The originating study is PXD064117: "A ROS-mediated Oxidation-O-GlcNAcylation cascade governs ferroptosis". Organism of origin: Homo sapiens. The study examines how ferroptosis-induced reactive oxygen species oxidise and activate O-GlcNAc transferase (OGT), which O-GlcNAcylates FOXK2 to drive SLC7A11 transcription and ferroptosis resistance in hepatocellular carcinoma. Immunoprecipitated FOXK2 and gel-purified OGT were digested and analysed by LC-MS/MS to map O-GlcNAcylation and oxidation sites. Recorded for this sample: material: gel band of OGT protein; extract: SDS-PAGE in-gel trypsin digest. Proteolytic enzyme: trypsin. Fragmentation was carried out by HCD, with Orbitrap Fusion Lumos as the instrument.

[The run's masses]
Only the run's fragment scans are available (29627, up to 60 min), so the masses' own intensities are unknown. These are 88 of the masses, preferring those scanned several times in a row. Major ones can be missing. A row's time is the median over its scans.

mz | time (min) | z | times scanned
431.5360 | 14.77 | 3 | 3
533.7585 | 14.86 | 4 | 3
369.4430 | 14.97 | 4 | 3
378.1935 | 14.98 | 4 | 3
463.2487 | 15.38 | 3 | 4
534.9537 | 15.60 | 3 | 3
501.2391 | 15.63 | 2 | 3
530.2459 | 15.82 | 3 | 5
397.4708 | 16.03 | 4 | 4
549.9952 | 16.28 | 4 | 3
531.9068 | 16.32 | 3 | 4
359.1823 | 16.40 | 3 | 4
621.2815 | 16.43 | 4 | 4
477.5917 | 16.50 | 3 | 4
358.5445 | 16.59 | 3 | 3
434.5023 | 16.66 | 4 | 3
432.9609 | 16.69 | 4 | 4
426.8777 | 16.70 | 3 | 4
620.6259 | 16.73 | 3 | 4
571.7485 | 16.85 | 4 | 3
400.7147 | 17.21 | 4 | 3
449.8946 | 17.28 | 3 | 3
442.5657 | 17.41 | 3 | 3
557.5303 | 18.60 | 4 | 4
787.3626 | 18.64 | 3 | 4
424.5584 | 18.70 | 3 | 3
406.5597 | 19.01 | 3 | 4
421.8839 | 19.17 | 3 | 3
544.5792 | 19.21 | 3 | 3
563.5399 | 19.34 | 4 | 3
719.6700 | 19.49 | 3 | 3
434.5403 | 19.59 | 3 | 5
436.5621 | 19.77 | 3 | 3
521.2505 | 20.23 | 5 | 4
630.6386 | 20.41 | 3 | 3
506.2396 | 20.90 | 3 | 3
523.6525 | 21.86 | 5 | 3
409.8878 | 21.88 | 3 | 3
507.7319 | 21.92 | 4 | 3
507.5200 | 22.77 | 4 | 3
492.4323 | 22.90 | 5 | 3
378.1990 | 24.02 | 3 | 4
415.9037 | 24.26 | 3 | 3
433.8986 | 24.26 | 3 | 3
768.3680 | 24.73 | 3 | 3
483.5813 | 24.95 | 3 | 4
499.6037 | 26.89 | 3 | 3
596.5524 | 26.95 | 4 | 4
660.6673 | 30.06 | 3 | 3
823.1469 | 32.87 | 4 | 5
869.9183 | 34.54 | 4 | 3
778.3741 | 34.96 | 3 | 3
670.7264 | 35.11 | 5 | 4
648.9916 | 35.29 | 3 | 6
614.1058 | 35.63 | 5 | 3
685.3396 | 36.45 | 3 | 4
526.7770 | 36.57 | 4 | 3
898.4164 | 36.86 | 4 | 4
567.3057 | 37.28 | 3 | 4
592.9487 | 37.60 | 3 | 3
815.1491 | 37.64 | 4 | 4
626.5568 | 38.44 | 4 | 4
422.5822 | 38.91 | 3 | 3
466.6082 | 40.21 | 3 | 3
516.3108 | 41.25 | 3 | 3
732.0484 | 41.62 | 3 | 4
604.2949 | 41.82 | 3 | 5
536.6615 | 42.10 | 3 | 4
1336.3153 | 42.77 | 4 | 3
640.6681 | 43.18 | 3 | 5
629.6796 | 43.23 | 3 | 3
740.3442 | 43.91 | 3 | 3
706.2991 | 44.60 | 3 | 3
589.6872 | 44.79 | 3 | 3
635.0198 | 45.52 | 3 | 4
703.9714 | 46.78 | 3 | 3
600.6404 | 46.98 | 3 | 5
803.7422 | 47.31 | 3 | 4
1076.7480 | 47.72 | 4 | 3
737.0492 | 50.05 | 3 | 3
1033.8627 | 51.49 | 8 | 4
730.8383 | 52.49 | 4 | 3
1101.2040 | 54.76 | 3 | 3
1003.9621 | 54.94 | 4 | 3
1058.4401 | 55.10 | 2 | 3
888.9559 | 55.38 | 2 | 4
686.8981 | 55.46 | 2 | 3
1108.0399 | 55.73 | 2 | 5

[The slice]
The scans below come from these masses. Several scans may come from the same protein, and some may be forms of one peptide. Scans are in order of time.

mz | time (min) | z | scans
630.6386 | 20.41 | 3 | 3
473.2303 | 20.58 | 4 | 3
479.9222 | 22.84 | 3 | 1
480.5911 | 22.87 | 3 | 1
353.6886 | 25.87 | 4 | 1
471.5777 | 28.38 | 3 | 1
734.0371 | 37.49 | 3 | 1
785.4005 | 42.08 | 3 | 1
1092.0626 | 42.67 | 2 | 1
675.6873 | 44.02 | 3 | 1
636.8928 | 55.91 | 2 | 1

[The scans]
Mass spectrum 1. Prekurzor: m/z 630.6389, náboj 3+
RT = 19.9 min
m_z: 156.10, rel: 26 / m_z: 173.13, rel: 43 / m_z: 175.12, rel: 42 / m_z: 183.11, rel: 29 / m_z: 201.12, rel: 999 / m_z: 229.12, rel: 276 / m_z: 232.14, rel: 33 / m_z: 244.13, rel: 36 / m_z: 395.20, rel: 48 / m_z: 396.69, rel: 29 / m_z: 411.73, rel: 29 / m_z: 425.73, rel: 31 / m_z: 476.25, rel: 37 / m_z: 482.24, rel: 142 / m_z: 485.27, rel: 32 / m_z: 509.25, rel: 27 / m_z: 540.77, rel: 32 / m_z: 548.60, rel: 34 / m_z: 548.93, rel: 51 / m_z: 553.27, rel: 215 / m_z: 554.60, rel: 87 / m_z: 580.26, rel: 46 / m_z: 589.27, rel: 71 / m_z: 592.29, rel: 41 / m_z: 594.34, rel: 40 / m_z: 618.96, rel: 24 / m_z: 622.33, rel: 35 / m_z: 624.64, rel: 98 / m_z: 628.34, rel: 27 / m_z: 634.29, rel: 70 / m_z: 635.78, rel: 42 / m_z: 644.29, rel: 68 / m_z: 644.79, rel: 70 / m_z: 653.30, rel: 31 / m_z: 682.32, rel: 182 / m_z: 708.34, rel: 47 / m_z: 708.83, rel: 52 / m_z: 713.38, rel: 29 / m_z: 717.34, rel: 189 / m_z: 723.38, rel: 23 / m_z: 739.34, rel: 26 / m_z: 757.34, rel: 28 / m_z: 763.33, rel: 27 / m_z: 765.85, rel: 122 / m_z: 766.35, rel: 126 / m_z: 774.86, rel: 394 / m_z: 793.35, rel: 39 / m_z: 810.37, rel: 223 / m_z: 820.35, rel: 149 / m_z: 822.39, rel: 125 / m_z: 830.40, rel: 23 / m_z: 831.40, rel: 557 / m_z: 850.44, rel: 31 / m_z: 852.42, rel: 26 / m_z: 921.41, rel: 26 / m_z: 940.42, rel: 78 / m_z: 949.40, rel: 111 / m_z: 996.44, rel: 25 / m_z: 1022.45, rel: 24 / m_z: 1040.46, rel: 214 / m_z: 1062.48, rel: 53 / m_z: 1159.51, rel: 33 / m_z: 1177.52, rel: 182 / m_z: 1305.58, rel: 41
Matches:
- DIIDKQHTEQEASYGR (prob. 99%)
Explained peaks:
y1 +R 175.12
y2 +G 232.14
y3 +Y 395.20
y4 +S 482.24
y5 +A 553.27
y6 +E 682.32
y7 +Q 810.37
y9 +TE 1040.46
y10 +H 1177.52
y10^2 589.27
y11 +Q 1305.58
y11^2 653.30
y12^2 +K 717.34
y13^2 +D 774.86
y14^2 +I 831.40
y14^3 554.60
y15^3 +I 592.29
b2 +DI 229.12
b6 713.38
b7 +H 850.44
b7^2 425.73
b8^2 +T 476.25
b9^2 +E 540.77
y7-NH3 793.35
y7-H2O^2 396.69
y8-H2O 921.41
y9-H2O 1022.45
y10-H2O 1159.51
y10-H2O^2 580.26
y11-H2O^2 644.29
y11-NH3^2 644.79
y12-H2O^2 708.34
y12-NH3^2 708.83
y13-H2O^2 765.85
y13-NH3^2 766.35
y14-H2O^2 822.39
a2 201.12
precursor-H2O^3 624.64
int DK 244.13
int IDKQ 485.27
int DKQH 509.25

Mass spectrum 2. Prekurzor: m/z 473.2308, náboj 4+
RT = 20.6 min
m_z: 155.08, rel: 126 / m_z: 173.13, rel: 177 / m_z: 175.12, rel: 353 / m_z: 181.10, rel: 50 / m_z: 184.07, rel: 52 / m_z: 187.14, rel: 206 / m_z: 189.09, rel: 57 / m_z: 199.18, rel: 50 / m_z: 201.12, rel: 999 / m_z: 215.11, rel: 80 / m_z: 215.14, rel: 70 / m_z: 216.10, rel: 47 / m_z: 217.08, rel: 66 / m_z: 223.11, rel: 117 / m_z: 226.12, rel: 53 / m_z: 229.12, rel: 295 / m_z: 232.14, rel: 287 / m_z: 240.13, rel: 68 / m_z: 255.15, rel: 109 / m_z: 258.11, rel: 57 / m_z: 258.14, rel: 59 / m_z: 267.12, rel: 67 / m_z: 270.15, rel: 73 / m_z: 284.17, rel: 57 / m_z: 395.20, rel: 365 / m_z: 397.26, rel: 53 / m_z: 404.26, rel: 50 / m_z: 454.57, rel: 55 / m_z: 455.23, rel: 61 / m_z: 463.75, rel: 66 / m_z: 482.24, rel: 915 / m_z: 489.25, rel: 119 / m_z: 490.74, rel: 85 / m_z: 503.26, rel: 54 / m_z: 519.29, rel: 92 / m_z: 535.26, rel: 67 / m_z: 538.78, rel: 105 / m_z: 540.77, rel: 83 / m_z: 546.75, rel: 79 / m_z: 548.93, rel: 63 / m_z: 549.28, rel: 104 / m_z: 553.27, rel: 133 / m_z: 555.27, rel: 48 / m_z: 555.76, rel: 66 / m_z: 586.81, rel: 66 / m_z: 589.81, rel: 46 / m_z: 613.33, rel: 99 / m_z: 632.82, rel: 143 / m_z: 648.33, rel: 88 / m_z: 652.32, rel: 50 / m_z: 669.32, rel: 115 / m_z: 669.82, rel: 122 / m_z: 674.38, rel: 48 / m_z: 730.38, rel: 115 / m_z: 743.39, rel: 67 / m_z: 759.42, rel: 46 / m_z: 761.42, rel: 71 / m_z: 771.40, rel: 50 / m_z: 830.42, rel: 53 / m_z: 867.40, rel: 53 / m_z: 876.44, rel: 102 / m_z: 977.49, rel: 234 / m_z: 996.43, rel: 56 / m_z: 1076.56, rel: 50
Same neutral mass as scan 1, in a different charge state. The peaks in common include scan 1's b2, b9^2, y1, y2, y3, y4 and y5.
Matches:
- DIIDKQHTEQEASYGR (prob. 90%)
Explained peaks:
y1 +R 175.12
y2 +G 232.14
y3 +Y 395.20
y4 +S 482.24
y5 +A 553.27
b2 +DI 229.12
b9^2 540.77
b11^2 +QE 669.32
y2-NH3 215.11
y5-H2O 535.26
a2 201.12
int EQ 258.11
b11^2 isotope 669.82

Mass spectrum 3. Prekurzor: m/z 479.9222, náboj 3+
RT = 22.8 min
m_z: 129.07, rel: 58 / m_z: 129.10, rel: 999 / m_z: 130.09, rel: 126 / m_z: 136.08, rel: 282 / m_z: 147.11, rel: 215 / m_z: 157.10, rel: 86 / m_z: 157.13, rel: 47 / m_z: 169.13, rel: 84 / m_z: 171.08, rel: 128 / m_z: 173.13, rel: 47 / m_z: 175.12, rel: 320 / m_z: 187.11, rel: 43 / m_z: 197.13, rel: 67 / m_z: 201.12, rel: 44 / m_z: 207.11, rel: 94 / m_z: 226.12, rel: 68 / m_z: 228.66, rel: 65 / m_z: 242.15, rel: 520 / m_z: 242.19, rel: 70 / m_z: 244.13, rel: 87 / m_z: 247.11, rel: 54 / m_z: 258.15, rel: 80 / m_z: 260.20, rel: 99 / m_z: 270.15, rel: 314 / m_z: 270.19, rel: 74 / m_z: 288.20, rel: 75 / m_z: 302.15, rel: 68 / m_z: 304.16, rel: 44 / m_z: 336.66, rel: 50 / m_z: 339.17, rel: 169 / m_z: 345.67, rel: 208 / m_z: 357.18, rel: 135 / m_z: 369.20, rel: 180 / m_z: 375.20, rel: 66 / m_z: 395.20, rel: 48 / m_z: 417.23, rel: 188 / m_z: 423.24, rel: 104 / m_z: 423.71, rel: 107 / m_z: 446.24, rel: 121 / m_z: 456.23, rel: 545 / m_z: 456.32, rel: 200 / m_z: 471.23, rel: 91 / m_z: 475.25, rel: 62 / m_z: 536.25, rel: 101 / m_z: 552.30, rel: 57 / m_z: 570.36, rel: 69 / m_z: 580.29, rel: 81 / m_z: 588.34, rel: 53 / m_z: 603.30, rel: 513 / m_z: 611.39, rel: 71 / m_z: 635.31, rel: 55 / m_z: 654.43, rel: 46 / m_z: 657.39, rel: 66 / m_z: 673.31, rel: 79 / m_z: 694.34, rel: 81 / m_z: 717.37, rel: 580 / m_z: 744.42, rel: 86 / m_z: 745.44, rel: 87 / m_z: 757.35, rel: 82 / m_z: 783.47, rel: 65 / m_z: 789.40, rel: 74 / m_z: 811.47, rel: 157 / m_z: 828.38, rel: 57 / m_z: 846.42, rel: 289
Matches:
- RLM[Oxidation]YNSSNPVLK (prob. 99%)
Explained peaks:
y1 +K 147.11
y2 +L 260.20
y4 +PV 456.32
y4^2 228.66
y5 +N 570.36
y6 +S 657.39
y7 +S 744.42
b2 +RL 270.19
b3 +M[Oxidation] 417.23
b4 +Y 580.29
b5 +N 694.34
y1-H2O 129.10
y1-NH3 130.09
y2-H2O 242.19
b6-CH4SO 717.37
a4 552.30
imm(Y) 136.08

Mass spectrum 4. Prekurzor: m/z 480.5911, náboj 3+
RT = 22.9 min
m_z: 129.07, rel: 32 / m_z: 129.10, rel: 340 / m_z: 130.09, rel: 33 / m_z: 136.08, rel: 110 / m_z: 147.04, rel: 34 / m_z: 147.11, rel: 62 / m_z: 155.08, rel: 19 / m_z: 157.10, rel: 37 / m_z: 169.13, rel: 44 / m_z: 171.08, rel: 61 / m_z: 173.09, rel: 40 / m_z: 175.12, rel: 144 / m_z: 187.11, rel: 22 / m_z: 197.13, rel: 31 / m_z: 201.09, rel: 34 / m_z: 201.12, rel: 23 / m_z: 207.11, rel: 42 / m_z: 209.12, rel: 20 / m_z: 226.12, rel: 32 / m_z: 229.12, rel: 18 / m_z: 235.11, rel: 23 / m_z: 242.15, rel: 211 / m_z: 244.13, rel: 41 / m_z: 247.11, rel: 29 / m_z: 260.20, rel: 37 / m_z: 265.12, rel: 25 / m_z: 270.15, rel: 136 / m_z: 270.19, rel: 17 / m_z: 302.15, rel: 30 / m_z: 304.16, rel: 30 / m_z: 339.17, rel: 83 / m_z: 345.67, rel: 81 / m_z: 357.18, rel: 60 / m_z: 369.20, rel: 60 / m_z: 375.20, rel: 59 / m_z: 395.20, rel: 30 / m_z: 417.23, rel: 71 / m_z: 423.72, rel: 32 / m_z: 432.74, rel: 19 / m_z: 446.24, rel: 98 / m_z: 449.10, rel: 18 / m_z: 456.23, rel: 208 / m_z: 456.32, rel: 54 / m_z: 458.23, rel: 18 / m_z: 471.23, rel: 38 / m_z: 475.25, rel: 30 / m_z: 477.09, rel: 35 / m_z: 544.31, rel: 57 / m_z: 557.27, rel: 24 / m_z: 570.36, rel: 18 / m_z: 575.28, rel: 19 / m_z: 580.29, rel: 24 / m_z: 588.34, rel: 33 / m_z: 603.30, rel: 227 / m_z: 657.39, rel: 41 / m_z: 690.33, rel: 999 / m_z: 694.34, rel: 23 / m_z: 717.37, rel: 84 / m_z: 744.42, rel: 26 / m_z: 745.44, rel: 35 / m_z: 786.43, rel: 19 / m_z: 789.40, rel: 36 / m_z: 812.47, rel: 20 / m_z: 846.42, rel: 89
Matches:
- RLM[Oxidation]YNSSNPVLK selected as M+2 (prob. 90%)
Explained peaks:
y1 +K 147.11
y2 +L 260.20
y4 +PV 456.32
y5 +N 570.36
y6 +S 657.39
y7 +S 744.42
b2 +RL 270.19
b3 +M[Oxidation] 417.23
b3^2 209.12
b4 +Y 580.29
b5 +N 694.34
y1-H2O 129.10
y1-NH3 130.09
b6-CH4SO 717.37
imm(Y) 136.08

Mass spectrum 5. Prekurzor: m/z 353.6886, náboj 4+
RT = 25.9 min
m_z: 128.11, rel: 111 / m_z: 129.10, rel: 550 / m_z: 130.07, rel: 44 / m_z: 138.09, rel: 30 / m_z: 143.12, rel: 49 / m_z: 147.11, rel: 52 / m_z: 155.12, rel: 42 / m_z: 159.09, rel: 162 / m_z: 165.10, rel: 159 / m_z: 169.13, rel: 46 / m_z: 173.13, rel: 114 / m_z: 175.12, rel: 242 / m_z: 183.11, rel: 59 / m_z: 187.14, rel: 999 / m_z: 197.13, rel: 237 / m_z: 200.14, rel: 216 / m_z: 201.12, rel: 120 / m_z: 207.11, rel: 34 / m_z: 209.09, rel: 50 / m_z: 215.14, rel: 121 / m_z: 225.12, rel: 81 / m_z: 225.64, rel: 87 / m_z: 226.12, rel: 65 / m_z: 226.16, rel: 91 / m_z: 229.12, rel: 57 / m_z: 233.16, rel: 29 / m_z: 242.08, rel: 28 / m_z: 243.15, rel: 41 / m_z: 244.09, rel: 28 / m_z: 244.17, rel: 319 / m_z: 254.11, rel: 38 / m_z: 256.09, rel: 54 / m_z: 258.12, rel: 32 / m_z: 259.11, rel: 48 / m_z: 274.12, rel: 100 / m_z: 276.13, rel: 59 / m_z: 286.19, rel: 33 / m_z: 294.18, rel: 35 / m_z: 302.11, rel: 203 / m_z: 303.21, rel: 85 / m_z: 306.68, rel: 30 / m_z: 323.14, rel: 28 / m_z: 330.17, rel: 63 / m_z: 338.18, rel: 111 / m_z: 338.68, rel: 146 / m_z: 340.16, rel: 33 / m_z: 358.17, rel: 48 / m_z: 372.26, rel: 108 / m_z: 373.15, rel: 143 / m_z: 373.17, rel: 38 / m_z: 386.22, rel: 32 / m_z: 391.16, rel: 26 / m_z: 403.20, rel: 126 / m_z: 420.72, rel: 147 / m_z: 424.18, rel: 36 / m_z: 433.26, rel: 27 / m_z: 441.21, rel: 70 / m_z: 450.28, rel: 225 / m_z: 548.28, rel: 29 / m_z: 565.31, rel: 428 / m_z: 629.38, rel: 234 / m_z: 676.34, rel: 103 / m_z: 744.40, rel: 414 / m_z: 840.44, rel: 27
Matches:
- NKDTLFQDFKR (prob. 99%)
Explained peaks:
y1 +R 175.12
y2 +K 303.21
y3 +F 450.28
y3^2 225.64
y4 +D 565.31
y6 +FQ 840.44
y6^2 420.72
b2 +NK 243.15
b3 +D 358.17
y2-NH3 286.19
y3-NH3 433.26
y4-NH3 548.28
y5-NH3 676.34
y5-H2O^2 338.18
y5-NH3^2 338.68
b2-NH3 226.12
b3-H2O 340.16
b4-H2O 441.21
int DTL 330.17
int FQD 391.16

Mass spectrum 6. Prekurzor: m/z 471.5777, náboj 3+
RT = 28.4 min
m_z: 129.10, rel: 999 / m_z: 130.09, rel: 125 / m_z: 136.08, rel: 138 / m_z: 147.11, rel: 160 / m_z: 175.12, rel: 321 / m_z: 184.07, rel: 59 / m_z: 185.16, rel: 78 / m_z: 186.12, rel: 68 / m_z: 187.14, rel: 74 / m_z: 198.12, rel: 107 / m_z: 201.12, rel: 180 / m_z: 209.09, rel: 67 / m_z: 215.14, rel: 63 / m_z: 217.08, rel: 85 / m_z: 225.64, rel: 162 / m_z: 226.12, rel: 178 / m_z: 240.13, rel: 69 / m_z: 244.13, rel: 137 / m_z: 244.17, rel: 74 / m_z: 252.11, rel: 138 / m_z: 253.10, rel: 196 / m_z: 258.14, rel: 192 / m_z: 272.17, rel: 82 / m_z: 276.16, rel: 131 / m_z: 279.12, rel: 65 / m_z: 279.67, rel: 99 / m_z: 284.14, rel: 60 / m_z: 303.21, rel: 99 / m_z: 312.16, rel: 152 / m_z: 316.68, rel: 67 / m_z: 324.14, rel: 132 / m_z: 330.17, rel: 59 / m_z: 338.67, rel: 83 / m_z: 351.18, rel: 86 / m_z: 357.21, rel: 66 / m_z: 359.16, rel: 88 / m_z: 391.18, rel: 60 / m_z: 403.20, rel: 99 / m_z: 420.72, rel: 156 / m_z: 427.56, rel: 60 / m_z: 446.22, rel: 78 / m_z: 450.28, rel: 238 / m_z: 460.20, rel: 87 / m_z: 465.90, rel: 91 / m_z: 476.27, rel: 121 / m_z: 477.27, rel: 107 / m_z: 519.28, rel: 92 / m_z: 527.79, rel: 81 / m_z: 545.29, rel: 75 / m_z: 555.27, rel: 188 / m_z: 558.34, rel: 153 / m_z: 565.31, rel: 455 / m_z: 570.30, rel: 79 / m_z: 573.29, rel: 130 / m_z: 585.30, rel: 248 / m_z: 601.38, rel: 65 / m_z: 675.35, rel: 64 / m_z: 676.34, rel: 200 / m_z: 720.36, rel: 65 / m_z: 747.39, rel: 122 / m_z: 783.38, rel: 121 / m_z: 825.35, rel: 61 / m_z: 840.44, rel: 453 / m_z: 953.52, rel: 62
Compared with scan 5, the neutral mass is about 0.99 Da heavier. Recurring here: that scan's y1, y2, y3, y3^2, y4, y6 and y6^2. Moved by the same mass: that scan's b2 to 244.13, b3 to 359.16.
Matches:
- N[Deamidated]KDTLFQDFKR (prob. 99%)
Explained peaks:
y1 +R 175.12
y2 +K 303.21
y3 +F 450.28
y3^2 225.64
y4 +D 565.31
y6 +FQ 840.44
y6^2 420.72
y7 +L 953.52
y7^2 477.27
y8^2 +T 527.79
y9^2 +D 585.30
b2 +N[Deamidated]K 244.13
b3 +D 359.16
b4 +T 460.20
b5 +L 573.29
b6 +F 720.36
y5-H2O 675.35
y5-NH3 676.34
y5-NH3^2 338.67
y8-NH3^2 519.28
b2-H2O 226.12
a5 545.29
precursor-NH3^3 465.90
int TL-CO 187.14
int TL 215.14
int DT 217.08
int DTL-H2O 312.16
int DTL 330.17

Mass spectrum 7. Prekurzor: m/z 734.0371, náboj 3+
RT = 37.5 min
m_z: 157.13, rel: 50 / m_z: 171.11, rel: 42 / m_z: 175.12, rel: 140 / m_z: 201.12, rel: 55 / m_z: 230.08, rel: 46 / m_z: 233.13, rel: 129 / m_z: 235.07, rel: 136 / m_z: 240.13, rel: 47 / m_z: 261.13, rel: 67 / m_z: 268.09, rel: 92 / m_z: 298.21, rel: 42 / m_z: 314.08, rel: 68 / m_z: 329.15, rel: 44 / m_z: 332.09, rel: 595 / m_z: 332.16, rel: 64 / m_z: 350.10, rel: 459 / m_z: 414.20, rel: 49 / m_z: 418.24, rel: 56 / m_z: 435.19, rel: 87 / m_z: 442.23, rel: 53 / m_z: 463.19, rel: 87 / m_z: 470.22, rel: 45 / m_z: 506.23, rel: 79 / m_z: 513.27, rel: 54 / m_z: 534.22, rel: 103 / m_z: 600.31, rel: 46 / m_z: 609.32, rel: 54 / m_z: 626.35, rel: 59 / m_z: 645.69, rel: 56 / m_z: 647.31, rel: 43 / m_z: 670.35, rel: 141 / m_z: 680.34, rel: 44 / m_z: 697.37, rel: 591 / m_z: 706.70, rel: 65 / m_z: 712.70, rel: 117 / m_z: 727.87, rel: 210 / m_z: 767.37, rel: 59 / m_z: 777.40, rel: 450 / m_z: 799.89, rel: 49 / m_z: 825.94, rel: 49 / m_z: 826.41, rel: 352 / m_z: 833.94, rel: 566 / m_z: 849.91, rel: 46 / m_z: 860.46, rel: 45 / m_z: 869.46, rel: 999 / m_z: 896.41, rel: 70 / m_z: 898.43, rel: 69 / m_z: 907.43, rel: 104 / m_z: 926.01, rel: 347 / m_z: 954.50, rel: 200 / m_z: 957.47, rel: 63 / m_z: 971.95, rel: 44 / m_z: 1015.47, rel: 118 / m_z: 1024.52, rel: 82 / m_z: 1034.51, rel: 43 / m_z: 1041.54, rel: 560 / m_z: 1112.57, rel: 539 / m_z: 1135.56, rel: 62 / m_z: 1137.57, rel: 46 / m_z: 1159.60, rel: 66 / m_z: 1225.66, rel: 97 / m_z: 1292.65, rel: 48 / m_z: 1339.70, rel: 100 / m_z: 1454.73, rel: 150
Matches:
- N[Deamidated]SM[Oxidation]IALVDNLASKEPYYVR (prob. 98%)
Explained peaks:
y1 +R 175.12
y4 +YYV 600.31
y5 +P 697.37
y6 +E 826.41
y7 +K 954.50
y8 +S 1041.54
y9 +A 1112.57
y10 +L 1225.66
y11 +N 1339.70
y11^2 670.35
y12 +D 1454.73
y12^2 727.87
y13^2 +V 777.40
y14^2 +L 833.94
y15^2 +A 869.46
y16^2 +I 926.01
b3 +N[Deamidated]SM[Oxidation] 350.10
b4 +I 463.19
b5 +A 534.22
b6 +L 647.31
y5-NH3 680.34
y8-NH3 1024.52
y15-H2O^2 860.46
b3-H2O 332.09
b5-CH4SO 470.22
a4 435.19
a5 506.23
precursor-CH4SO^3 712.70
int DN 230.08
int M[Oxidation]I-CO 233.13
int SM[Oxidation] 235.07
int M[Oxidation]I 261.13
int IAL 298.21
int VDN 329.15
int M[Oxidation]IA 332.16
int DNLA 414.20
int LVDN 442.23

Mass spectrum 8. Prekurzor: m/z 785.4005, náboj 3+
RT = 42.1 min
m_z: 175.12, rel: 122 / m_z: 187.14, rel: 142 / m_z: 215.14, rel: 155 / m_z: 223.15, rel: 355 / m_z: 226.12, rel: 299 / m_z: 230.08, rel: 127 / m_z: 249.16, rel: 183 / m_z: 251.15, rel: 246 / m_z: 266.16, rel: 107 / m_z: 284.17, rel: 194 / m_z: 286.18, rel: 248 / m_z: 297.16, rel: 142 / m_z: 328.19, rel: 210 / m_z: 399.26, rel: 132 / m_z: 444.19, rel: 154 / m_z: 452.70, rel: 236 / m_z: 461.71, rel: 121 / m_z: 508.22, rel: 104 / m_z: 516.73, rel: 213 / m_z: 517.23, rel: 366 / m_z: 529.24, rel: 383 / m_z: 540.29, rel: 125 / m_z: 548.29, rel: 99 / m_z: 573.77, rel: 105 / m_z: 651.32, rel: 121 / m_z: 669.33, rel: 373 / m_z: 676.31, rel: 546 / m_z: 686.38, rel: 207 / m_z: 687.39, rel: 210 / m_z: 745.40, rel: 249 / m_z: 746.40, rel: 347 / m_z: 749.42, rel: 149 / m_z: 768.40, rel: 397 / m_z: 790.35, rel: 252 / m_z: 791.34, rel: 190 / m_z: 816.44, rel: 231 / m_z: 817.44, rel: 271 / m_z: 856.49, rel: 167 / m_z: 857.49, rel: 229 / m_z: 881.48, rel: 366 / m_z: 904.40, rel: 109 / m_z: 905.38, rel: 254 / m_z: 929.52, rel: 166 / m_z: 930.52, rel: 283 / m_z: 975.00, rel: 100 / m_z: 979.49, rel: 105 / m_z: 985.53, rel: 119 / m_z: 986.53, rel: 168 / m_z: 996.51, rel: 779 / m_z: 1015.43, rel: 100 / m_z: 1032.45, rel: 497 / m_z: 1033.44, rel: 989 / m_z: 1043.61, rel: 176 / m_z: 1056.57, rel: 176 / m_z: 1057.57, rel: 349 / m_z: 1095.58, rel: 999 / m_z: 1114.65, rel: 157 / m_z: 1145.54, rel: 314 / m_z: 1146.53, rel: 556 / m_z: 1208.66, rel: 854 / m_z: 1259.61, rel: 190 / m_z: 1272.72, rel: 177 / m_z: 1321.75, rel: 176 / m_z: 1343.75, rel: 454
Matches:
- HIDYFNNQ[Deamidated]IIVDLVEQQHK (prob. 60%)
- HIDYFNNQIIVDLVEQQHK selected as M+1 (prob. 20%)
- HIDYFNN[Deamidated]QIIVDLVEQQHK (prob. 10%)
Explained peaks, taking the likeliest candidate:
y2 +HK 284.17
y4 +QQ 540.29
y5 +E 669.33
y6 +V 768.40
y7 +L 881.48
y8 +D 996.51
y9 +V 1095.58
y9^2 548.29
y10 +I 1208.66
y11 +I 1321.75
b2 +HI 251.15
b4 +DY 529.24
b5 +F 676.31
b6 +N 790.35
b7 +N 904.40
b7^2 452.70
b8 +Q[Deamidated] 1033.44
b8^2 517.23
b9 +I 1146.53
b9^2 573.77
b10 +I 1259.61
y2-H2O 266.16
y5-H2O 651.32
y8-NH3 979.49
b7-NH3^2 444.19
b8-H2O 1015.43
b8-H2O^2 508.22
a2 223.15
int IVD 328.19

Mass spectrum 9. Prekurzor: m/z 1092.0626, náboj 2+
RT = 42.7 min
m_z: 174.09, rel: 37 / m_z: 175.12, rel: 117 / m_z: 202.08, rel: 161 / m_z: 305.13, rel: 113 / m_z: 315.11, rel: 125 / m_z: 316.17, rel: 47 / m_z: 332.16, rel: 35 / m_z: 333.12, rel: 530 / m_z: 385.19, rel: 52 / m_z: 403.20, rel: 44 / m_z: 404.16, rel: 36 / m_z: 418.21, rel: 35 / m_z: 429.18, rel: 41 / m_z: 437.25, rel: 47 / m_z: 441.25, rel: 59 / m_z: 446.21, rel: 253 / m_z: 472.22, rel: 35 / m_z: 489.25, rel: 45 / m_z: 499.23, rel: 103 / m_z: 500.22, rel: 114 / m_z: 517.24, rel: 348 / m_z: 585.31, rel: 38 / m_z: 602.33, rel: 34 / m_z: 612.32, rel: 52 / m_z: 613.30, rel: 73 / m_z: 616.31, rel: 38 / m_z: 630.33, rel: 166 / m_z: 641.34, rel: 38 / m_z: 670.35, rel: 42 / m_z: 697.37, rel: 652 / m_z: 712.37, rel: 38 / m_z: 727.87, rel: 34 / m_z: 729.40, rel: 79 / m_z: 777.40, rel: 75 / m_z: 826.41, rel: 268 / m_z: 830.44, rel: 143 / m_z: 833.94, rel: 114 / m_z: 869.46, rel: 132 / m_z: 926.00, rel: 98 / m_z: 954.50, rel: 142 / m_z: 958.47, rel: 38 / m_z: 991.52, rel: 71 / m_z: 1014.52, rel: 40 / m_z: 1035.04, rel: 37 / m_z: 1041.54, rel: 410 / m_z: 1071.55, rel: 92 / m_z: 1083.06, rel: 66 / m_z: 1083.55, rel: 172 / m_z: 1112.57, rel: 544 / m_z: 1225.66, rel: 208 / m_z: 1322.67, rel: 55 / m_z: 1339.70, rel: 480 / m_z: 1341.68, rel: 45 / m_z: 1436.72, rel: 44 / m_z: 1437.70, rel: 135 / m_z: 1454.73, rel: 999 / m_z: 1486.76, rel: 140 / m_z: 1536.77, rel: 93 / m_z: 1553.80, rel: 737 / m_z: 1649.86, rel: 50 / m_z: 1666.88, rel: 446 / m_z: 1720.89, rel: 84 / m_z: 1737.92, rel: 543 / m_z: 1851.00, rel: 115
Against scan 7, this peptide measures about 16.98 Da lighter. The peaks in common include that scan's y11, y11^2, y12, y12^2, y13^2, y14^2, y15^2 and y16^2. Shifted by that mass: that scan's b3 to 333.12, b4 to 446.21, b5 to 517.24, b6 to 630.33.
Matches:
- NSMIALVDNLASKEPYYVR (prob. 99%)
Explained peaks:
y1 +R 175.12
y3 +YV 437.25
y5 +PY 697.37
y6 +E 826.41
y7 +K 954.50
y8 +S 1041.54
y9 +A 1112.57
y10 +L 1225.66
y11 +N 1339.70
y11^2 670.35
y12 +D 1454.73
y12^2 727.87
y13 +V 1553.80
y13^2 777.40
y14 +L 1666.88
y14^2 833.94
y15 +A 1737.92
y15^2 869.46
y16 +I 1851.00
y16^2 926.00
y17^2 +M 991.52
y18^2 +S 1035.04
b2 +NS 202.08
b3 +M 333.12
b4 +I 446.21
b5 +A 517.24
b6 +L 630.33
b7 +V 729.40
b9 +DN 958.47
b10 +L 1071.55
b14 1486.76
y11-NH3 1322.67
y12-H2O 1436.72
y12-NH3 1437.70
y13-NH3 1536.77
y14-NH3 1649.86
y15-NH3 1720.89
b3-H2O 315.11
b4-NH3 429.18
b5-H2O 499.23
b5-NH3 500.22
b6-H2O 612.32
b6-NH3 613.30
b7-NH3 712.37
a2 174.09
a3 305.13
a4 418.21
a5 489.25
a6 602.33
precursor-H2O^2 1083.06
precursor-NH3^2 1083.55
int MIA 316.17
int SMI 332.16
int SMIA 403.20

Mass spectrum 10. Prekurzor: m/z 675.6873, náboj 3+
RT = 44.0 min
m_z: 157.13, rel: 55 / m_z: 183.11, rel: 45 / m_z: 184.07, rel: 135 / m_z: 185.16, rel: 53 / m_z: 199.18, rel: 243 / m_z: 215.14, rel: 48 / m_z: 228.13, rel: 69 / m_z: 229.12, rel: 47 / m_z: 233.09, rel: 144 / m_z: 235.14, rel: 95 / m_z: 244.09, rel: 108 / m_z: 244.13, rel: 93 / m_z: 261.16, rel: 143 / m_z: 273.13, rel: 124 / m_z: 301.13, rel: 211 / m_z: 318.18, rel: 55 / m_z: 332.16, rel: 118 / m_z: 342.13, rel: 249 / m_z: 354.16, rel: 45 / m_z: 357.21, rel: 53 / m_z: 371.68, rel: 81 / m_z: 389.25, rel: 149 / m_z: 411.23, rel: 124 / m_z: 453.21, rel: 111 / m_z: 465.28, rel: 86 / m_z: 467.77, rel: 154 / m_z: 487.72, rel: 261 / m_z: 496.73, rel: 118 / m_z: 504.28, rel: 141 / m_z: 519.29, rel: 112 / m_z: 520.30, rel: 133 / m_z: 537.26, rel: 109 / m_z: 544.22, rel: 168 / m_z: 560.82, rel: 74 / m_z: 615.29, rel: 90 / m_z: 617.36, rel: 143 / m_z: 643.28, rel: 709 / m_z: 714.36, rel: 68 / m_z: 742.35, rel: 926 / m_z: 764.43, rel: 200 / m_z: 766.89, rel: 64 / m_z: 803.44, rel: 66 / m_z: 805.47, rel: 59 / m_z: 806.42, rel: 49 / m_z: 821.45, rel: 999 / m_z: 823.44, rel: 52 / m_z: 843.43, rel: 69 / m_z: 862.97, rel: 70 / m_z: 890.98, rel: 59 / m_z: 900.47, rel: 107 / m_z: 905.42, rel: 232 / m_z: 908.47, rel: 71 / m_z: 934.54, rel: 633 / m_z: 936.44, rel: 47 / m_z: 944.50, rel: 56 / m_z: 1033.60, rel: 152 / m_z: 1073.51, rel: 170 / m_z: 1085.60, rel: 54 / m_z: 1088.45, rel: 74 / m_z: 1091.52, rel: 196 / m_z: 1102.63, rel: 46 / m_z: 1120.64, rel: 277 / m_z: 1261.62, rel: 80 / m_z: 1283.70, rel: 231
Matches:
- HYAGDVVYSVIGFIDKNK (prob. 99%)
Explained peaks:
y2 +NK 261.16
y3 +K 389.25
y4 +D 504.28
y5 +I 617.36
y6 +F 764.43
y7 +G 821.45
y7^2 411.23
y8 +I 934.54
y8^2 467.77
y9 +V 1033.60
y10 +S 1120.64
y10^2 560.82
y11 +Y 1283.70
y16^2 862.97
y17^2 +Y 944.50
b2 +HY 301.13
b5 +AGD 544.22
b6 +V 643.28
b7 +V 742.35
b7^2 371.68
b8 +Y 905.42
b8^2 453.21
b9^2 +S 496.73
b10 +V 1091.52
b12 +IG 1261.62
y2-NH3 244.13
y7-H2O 803.44
y10-H2O 1102.63
b3-H2O 354.16
b9-H2O^2 487.72
b10-H2O 1073.51
b10-H2O^2 537.26
a2 273.13
a6 615.29
a7 714.36
int ID 229.12
int AGD 244.09
int IGF 318.18
int IDK 357.21

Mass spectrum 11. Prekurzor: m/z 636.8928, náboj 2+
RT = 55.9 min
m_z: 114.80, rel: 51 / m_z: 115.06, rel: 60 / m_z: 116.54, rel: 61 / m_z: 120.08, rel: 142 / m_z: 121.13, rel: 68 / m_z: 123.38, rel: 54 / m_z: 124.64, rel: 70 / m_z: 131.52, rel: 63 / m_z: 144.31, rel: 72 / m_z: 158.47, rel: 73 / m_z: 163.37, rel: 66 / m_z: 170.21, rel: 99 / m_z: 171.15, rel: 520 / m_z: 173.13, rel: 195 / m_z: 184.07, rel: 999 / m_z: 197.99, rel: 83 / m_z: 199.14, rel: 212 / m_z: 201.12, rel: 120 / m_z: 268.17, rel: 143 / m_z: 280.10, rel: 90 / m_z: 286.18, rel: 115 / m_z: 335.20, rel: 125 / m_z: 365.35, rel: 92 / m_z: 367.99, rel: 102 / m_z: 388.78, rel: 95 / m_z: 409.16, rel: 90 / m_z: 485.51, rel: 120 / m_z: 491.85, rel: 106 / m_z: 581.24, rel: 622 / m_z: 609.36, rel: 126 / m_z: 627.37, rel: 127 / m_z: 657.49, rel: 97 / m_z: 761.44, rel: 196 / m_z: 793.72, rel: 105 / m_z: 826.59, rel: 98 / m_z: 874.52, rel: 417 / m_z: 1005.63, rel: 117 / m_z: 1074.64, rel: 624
Matches:
- VVSIIAELLSTK (prob. 90%)
Explained peaks:
y3 +STK 335.20
y7 761.44
y8 +I 874.52
y10 +SI 1074.64
b2 +VV 199.14
b3 +S 286.18
b3-H2O 268.17
a2 171.15

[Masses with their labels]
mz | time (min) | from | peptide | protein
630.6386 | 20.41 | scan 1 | DIIDKQHTEQEASYGR | MYO1D
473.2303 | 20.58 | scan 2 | DIIDKQHTEQEASYGR | MYO1D
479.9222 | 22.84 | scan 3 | RLM[Oxidation]YNSSNPVLK | MYO1D
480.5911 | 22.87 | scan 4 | RLM[Oxidation]YNSSNPVLK selected as M+2 | MYO1D
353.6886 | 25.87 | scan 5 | NKDTLFQDFKR | MYO1D
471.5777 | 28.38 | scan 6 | N[Deamidated]KDTLFQDFKR | MYO1D
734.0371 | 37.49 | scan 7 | N[Deamidated]SM[Oxidation]IALVDNLASKEPYYVR | MYO1D
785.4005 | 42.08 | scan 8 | HIDYFNNQ[Deamidated]IIVDLVEQQHK (modification uncertain) | MYO1D
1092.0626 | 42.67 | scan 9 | NSMIALVDNLASKEPYYVR | MYO1D
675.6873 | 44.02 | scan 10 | HYAGDVVYSVIGFIDKNK | MYO1D
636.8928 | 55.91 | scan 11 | VVSIIAELLSTK | MYO1D

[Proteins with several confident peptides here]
- Scans 1, 2, 3, 4, 5, 6, 7, 8, 9, 10 and 11: 7 peptides of Unconventional myosin-Id (MYO1D, O94832). These scans cover residues 296-307, 325-340, 432-450, 507-544 and 570-588 of its 1006 residues.